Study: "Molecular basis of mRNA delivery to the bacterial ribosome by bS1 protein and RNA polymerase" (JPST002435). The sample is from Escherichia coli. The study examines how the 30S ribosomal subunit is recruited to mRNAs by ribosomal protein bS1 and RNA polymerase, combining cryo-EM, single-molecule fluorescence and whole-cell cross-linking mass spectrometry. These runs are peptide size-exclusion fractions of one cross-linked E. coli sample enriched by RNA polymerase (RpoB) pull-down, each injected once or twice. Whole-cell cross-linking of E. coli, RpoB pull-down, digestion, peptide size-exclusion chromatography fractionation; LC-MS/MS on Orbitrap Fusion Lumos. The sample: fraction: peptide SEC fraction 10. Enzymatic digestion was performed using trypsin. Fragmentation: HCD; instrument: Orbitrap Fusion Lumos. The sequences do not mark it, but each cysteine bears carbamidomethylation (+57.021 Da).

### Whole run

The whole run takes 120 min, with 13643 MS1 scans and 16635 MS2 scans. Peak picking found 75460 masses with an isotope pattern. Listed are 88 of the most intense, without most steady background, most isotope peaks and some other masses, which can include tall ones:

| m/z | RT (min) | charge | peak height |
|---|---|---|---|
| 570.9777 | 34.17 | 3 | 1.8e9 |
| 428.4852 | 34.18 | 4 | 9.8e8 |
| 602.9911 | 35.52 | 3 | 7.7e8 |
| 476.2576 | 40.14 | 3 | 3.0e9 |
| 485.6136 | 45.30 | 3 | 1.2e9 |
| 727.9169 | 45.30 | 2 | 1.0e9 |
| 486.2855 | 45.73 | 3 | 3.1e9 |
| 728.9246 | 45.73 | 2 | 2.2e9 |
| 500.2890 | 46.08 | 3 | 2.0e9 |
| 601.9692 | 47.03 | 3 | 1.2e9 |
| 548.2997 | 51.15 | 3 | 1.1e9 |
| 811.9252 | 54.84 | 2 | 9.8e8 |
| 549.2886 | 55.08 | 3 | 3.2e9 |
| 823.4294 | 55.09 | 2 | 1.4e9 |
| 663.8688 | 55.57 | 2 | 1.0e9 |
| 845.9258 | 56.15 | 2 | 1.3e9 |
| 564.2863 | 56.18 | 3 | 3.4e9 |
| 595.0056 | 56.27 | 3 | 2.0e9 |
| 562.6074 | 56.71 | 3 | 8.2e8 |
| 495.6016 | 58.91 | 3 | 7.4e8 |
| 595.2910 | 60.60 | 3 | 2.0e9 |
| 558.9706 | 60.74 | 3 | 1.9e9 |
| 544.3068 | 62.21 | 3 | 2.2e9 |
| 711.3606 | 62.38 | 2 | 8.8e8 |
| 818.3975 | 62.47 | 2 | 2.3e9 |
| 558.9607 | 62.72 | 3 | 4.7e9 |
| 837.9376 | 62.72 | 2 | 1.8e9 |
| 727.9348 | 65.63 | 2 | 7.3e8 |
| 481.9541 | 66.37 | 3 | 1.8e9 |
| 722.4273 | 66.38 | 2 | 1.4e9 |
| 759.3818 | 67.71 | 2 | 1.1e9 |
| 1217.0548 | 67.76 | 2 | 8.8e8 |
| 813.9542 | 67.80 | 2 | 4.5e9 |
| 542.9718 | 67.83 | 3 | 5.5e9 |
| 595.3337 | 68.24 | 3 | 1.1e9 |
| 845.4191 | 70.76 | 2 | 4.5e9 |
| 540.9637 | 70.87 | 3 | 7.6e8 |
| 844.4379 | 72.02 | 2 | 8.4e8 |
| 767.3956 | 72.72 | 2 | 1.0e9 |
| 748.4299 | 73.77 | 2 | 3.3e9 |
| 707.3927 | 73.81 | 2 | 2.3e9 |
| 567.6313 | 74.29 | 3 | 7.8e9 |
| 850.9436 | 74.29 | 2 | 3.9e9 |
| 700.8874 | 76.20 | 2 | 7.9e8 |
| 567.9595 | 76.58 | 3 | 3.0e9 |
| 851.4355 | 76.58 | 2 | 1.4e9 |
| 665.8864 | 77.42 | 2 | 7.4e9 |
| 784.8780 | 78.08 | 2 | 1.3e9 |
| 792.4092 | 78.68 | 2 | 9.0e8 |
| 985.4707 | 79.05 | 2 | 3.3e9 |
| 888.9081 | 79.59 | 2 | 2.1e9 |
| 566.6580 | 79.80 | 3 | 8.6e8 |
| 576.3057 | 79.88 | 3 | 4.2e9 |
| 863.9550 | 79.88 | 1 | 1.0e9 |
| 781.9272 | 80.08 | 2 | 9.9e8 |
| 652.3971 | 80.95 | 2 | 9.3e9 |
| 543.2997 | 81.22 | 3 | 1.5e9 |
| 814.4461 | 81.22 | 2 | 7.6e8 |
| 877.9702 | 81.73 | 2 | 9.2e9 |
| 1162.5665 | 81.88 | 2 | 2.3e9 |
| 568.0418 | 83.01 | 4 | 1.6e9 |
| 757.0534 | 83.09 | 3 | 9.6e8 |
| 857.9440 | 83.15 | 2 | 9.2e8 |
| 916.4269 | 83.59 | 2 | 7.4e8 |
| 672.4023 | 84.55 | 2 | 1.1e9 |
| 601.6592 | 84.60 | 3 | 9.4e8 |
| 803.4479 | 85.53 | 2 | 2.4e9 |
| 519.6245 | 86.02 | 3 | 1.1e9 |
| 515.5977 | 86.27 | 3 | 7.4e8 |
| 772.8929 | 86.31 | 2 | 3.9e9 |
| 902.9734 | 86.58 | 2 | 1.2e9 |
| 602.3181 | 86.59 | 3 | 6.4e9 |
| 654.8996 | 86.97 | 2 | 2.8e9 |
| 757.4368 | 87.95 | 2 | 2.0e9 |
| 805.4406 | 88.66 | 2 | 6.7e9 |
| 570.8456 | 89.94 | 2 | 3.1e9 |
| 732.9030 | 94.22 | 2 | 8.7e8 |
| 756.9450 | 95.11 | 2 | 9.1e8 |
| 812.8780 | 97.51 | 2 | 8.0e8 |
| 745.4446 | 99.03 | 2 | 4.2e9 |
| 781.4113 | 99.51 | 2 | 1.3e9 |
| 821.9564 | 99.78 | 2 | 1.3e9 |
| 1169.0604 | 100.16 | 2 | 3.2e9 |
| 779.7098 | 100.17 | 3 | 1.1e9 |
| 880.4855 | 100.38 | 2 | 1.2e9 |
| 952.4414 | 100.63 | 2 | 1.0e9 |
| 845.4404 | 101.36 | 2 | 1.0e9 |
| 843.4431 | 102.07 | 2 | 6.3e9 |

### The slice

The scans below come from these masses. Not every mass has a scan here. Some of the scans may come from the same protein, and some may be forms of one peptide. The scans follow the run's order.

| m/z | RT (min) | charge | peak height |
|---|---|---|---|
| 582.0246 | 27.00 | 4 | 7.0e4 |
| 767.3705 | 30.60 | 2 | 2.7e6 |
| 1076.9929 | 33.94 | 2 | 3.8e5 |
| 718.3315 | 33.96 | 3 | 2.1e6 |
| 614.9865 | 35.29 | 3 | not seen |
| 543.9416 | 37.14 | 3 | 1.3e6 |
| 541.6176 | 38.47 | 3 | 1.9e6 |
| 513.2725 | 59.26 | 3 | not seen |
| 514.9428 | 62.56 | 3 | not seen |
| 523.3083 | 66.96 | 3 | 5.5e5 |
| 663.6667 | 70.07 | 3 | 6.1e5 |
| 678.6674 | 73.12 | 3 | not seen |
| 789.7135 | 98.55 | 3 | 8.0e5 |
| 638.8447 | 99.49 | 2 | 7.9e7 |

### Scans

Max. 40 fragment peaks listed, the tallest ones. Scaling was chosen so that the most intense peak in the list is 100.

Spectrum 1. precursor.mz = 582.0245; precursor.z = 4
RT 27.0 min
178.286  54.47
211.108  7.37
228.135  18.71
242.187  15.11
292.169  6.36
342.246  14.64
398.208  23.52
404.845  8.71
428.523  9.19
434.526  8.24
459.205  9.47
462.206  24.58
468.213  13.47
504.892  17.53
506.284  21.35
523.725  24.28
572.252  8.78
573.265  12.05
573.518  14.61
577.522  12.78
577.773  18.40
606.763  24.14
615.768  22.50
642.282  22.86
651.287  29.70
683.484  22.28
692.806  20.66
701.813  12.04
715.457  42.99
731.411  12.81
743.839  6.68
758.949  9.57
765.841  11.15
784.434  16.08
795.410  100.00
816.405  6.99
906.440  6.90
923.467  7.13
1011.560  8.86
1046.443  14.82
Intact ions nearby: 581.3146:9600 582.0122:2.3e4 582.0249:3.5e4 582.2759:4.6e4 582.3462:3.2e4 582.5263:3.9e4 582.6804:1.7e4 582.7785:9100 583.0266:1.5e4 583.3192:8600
Explained peaks: 795.41 (y6+); 398.21 (y6++); 923.47 (y7+ +Q); 459.21 (b8++); 1046.44 (b9+ +E); 523.73 (b9++); 572.25 (b10++ +P); 615.77 (b11++ +S); 651.29 (b12++ +A); 434.53 (b12+++); 701.81 (b13++ +T); 468.21 (b13+++); 765.84 (b14++ +Q); 211.11 (y3-NH3++); 731.41 (y6-CH4SO+); 906.44 (y7-NH3+); 606.76 (b11-H2O++); 642.28 (b12-H2O++); 692.81 (b13-H2O++); 577.52 (precursor-H2O++++); 577.77 (precursor-NH3++++)
Top candidate: RHGHNEADEPSATQPLM(+15.99)YQK, highly likely, 90%

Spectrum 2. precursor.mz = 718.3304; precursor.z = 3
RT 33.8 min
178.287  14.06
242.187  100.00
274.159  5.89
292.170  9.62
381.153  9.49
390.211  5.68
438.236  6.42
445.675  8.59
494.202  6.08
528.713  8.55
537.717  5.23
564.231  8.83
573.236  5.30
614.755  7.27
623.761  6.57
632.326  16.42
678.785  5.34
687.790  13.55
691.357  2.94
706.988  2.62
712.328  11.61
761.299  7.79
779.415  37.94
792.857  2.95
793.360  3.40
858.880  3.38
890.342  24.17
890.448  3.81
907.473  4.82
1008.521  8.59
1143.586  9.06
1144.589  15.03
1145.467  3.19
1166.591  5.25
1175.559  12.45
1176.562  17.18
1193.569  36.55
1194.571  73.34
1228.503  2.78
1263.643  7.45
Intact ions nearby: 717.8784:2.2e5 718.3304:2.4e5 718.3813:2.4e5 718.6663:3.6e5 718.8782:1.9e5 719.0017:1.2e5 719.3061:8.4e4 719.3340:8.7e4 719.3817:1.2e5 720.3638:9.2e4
Explained peaks: 438.24 (y3+ +YQK); 779.42 (y6+ +PLM); 390.21 (y6++); 907.47 (y7+ +Q); 1008.52 (y8+ +T); 1166.59 (y10+ +SA); 1263.64 (y11+ +P); 632.33 (y11++); 761.30 (b7+); 381.15 (b7++); 890.34 (b8+ +E); 445.68 (b8++); 494.20 (b9++ +P); 537.72 (b10++ +S); 1145.47 (b11+ +A); 573.24 (b11++); 623.76 (b12++ +T); 687.79 (b13++ +Q); 792.86 (b15++ +PL); 890.45 (y7-NH3+); 528.71 (b10-H2O++); 564.23 (b11-H2O++); 1228.50 (b12-H2O+); 614.76 (b12-H2O++); 678.79 (b13-H2O++); 712.33 (precursor-H2O+++); 793.36 (b15++ 13C)
Top candidate: HGHNEADEPSATQPLMYQK, almost certain, 99%

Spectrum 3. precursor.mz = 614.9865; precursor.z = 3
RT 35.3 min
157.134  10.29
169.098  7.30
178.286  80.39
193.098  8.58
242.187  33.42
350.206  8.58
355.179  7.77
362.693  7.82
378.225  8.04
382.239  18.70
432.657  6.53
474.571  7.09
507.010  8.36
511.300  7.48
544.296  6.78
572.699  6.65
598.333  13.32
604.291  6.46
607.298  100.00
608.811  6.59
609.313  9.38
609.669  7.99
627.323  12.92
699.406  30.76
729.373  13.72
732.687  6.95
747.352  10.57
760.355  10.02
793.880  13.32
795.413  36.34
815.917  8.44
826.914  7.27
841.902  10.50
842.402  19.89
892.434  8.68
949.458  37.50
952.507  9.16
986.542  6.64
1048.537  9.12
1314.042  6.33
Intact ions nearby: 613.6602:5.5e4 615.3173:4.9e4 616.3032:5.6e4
Explained peaks: 511.30 (y4+); 598.33 (y5+ +S); 729.37 (y6+ +M); 892.43 (y7+ +Y); 949.46 (y8+ +G); 1048.54 (y9+ +V); 608.81 (y11++ +PA); 627.32 (b7+); 362.69 (b8++ +P); 795.41 (b9+ +A); 609.31 (precursor-NH3+++)
Top candidate: GRPASASPAVGYMSVHQK, highly likely, 90%

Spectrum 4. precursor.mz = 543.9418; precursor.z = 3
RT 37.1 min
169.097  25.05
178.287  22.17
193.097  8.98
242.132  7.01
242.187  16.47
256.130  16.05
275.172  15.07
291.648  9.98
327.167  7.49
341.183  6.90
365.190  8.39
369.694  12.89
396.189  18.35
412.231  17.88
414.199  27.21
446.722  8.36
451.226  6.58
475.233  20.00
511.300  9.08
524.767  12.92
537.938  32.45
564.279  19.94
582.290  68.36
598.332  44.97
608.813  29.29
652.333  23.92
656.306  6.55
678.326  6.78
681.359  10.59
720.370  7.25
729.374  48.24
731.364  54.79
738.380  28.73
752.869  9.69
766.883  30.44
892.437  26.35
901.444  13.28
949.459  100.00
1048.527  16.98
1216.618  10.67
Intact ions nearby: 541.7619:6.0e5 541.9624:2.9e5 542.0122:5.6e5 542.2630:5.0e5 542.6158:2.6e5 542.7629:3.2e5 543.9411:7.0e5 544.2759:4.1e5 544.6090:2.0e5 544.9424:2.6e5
Relative to scan 3, this peptide measures about 213.13 Da lighter. Shared peaks include that scan's y4+, y5+, y6+, y7+, y8+, y9+ and y11++. Shifted by that mass: scan 3's b7+ to 414.20 (b5+ here), b9+ to 582.29 (b7+ here).
Explained peaks: 275.17 (y2+ +QK); 412.23 (y3+ +H); 511.30 (y4+ +V); 598.33 (y5+ +S); 729.37 (y6+ +M); 365.19 (y6++); 892.44 (y7+ +Y); 446.72 (y7++); 949.46 (y8+ +G); 475.23 (y8++); 1048.53 (y9+ +V); 524.77 (y9++); 1216.62 (y11+ +PA); 608.81 (y11++); 652.33 (y12++ +S); 731.36 (y14++ +SA); 766.88 (y15++ +A); 169.10 (b2+ +PA); 256.13 (b3+ +S); 327.17 (b4+ +A); 414.20 (b5+ +S); 582.29 (b7+ +PA); 681.36 (b8+ +V); 738.38 (b9+ +G); 901.44 (b10+ +Y); 678.33 (b14++); 396.19 (b5-H2O+); 564.28 (b7-H2O+); 720.37 (b9-H2O+); 537.94 (precursor-H2O+++)
Top candidate: PASASPAVGYMSVHQK, almost certain, 99%

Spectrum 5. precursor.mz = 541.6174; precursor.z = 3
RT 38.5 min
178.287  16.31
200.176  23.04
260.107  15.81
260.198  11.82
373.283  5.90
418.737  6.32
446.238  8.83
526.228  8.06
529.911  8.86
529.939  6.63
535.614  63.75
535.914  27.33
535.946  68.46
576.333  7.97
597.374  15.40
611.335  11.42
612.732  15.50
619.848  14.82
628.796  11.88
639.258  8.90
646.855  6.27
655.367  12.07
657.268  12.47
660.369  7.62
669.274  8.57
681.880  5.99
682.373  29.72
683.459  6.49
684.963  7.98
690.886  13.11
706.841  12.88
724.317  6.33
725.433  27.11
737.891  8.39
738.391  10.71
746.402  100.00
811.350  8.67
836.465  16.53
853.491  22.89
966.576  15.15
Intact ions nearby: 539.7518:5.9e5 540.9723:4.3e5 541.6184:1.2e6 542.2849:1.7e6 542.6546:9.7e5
Explained peaks: nothing assigned
Top candidate: not identified

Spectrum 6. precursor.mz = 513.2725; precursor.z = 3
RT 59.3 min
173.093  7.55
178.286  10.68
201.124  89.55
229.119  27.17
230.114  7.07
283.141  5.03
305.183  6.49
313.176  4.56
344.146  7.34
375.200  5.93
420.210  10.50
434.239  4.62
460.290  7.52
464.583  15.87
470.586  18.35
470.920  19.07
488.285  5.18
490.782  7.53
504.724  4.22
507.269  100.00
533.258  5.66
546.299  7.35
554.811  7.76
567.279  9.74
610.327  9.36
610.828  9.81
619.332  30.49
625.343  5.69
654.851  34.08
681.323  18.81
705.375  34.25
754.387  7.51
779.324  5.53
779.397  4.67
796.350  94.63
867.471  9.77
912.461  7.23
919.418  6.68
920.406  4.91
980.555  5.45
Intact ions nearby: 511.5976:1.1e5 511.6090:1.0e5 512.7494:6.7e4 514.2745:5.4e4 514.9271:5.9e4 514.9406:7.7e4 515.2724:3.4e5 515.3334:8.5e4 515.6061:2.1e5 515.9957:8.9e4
Explained peaks: 375.20 (y4+); 488.29 (y5+ +L); 625.34 (y6+ +H); 313.18 (y6++); 754.39 (y7+ +E); 867.47 (y8+ +L); 434.24 (y8++); 980.56 (y9+ +L); 490.78 (y9++); 554.81 (y10++ +Q); 619.33 (y11++ +E); 654.85 (y12++ +A); 705.38 (y13++ +T); 470.59 (y13+++); 230.11 (b3+ +GAT); 546.30 (y10-NH3++); 610.33 (y11-H2O++); 283.14 (b4-H2O+); 507.27 (precursor-H2O+++); 173.09 (AT internal); 470.92 (y13+++ 13C); 610.83 (y11-H2O++ 13C)
Top candidate: GATAEQLLEHLGNGK, almost certain, 99%

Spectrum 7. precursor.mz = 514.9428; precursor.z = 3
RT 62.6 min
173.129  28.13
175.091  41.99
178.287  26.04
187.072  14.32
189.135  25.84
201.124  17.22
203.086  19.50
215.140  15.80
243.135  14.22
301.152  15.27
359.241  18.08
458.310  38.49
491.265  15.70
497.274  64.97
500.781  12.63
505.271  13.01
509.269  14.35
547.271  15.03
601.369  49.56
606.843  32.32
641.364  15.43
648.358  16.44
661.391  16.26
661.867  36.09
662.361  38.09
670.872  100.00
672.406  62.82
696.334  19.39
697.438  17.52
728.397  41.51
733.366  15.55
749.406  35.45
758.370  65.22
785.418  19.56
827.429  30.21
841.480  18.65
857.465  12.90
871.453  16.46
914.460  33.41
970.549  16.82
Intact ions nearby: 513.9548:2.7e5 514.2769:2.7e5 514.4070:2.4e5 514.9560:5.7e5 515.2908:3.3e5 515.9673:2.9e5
Explained peaks: 857.47 (y7+); 970.55 (y8+ +L); 606.84 (y10++ +E(+14.02)V); 670.87 (y11++ +Q); 491.27 (y12+++ +M); 203.09 (b2+ +AM); 661.87 (y11-H2O++); 662.36 (y11-NH3++); 175.09 (a2+); 509.27 (precursor-NH3+++)
Top candidate: AMQE(+14.02)VLQQFAHVK, about even, 40%

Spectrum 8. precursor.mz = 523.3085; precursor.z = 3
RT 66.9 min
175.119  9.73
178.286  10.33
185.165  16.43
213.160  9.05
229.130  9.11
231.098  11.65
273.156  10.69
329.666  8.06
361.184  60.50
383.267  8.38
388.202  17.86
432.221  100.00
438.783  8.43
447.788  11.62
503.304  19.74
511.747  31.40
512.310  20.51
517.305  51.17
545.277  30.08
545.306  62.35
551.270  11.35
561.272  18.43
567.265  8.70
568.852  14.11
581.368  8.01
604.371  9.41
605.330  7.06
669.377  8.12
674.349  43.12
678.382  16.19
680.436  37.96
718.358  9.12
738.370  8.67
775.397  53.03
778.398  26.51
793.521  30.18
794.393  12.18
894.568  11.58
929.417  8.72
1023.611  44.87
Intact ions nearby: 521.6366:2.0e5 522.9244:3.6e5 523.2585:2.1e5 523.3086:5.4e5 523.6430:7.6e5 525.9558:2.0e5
Explained peaks: 175.12 (y1+ +R); 361.18 (y3+ +GE); 432.22 (y4+ +A); 545.31 (y5+ +I); 273.16 (y5++); 674.35 (y6+ +E); 775.40 (y7+ +T); 388.20 (y7++); 678.38 (y12++); 213.16 (b2+ +VL); 680.44 (b6+); 793.52 (b7+ +L); 894.57 (b8+ +T); 447.79 (b8++); 1023.61 (b9+ +E); 512.31 (b9++); 568.85 (b10++ +I); 604.37 (b11++ +A); 605.33 (y11-H2O++); 669.38 (y12-H2O++); 438.78 (b8-H2O++); 503.30 (b9-H2O++); 185.17 (a2+); 517.31 (precursor-H2O+++); 231.10 (TE internal)
Top candidate: VLKPELLTEIAGER, almost certain, 99%

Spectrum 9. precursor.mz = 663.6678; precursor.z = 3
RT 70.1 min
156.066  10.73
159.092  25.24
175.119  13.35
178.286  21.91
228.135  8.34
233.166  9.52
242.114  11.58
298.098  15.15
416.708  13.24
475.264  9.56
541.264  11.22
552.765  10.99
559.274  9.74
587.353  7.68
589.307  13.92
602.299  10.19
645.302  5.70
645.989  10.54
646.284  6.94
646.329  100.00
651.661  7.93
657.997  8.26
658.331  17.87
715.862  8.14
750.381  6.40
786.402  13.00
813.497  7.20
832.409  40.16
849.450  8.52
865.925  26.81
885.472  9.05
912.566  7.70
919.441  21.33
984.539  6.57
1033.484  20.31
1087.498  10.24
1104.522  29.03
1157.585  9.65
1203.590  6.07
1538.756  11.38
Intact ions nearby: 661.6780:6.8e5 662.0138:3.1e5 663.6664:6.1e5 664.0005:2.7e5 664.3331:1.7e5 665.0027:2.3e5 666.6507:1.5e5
Explained peaks: 175.12 (y1+ +R); 475.26 (y4+ +SNV); 589.31 (y5+ +N); 646.33 (y6+ +G); 832.41 (y7+ +W); 416.71 (y7++); 919.44 (y8+ +S); 1033.48 (y9+ +N); 1104.52 (y10+ +A); 552.77 (y10++); 1203.59 (y11+ +V); 602.30 (y11++); 715.86 (y13++ +NL); 559.27 (b6+); 786.40 (b8+ +NL); 885.47 (b9+ +V); 1157.59 (b12+ +ANS); 1087.50 (y10-NH3+); 242.11 (b3-H2O+); 541.26 (b6-H2O+); 658.00 (precursor-NH3+++); 228.14 (IN internal); 159.09 (imm. W); 658.33 (precursor-NH3+++ 13C)
Top candidate: GTTEGINLVANSWGNSNVR, almost certain, 99%

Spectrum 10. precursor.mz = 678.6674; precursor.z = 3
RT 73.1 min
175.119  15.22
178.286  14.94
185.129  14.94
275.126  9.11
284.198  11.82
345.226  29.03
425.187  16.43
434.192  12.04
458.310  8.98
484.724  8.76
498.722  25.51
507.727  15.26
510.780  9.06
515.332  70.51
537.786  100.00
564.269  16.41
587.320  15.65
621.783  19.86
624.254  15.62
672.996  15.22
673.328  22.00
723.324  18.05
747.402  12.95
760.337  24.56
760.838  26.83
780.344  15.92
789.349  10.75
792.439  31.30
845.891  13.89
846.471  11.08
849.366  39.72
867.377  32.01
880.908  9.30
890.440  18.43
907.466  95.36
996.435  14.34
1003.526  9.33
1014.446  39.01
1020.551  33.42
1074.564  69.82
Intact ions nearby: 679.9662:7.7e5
Explained peaks: 175.12 (y1+ +R); 345.23 (y3+ +AV); 458.31 (y4+ +I); 515.33 (y5+ +G); 792.44 (y7+ +NY); 907.47 (y8+ +D); 1020.55 (y9+ +L); 510.78 (y9++); 275.13 (b2+ +HH); 624.25 (b5+ +AYD); 723.32 (b6+ +V); 780.34 (b7+ +G); 867.38 (b8+ +S); 434.19 (b8++); 1014.45 (b9+ +F); 507.73 (b9++); 564.27 (b10++ +L); 621.78 (b11++ +D); 760.34 (b13++ +NY); 880.91 (b16++ +GIA); 890.44 (y8-NH3+); 1003.53 (y9-NH3+); 849.37 (b8-H2O+); 425.19 (b8-H2O++); 996.44 (b9-H2O+); 498.72 (b9-H2O++); 673.00 (precursor-NH3+++); 185.13 (IA internal); 284.20 (IAV internal); 673.33 (precursor-NH3+++ 13C); 760.84 (b13++ 13C)
Top candidate: HHAYDVGSFLDNYGIAVR, almost certain, 99%

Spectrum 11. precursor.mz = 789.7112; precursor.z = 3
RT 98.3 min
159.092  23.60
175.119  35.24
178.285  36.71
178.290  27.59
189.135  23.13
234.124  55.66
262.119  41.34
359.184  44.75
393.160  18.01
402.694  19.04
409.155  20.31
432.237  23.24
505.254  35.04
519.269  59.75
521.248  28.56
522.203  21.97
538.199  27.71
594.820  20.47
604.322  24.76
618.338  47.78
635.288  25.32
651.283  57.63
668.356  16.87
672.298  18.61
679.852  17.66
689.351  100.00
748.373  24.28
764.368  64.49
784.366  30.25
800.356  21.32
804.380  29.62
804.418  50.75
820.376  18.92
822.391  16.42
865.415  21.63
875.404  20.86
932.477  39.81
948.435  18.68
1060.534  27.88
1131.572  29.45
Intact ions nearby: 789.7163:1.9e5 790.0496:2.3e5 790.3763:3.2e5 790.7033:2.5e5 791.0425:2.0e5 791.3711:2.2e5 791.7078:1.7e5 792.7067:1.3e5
Explained peaks: nothing assigned
Top candidate: no peptide assigned

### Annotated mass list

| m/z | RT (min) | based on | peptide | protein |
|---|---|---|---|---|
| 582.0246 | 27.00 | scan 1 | RHGHNEADEPSATQPLM(+15.99)YQK | sucA |
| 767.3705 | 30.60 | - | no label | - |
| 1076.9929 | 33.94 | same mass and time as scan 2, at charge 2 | HGHNEADEPSATQPLMYQK | sucA |
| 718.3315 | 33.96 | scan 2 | HGHNEADEPSATQPLMYQK | sucA |
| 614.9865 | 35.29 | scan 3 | GRPASASPAVGYMSVHQK | sucA |
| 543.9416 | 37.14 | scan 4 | PASASPAVGYMSVHQK | sucA |
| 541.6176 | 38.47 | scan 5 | no label | - |
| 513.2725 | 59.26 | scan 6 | GATAEQLLEHLGNGK | folC |
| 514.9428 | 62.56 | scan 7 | AMQE(+14.02)VLQQFAHVK (only a guess) | sucA, if the peptide is right |
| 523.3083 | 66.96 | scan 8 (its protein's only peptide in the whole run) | VLKPELLTEIAGER | rarA (rests on one peptide) |
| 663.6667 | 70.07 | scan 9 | GTTEGINLVANSWGNSNVR | sufS |
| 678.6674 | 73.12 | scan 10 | HHAYDVGSFLDNYGIAVR | sufS |
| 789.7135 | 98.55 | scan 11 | no label | - |
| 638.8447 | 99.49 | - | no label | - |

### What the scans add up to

- Scans 1, 2, 3 and 4: 4 peptides of 2-oxoglutarate dehydrogenase E1 component (sucA, P0AFG5). These scans cover residues 457-476 and 903-920 of its 933 residues. Scan 7 may belong here too.
- Scans 9 and 10: 2 peptides of Cysteine desulfurase (sufS, Q7ADI4). These scans cover residues 93-111 and 342-359 of its 406 residues.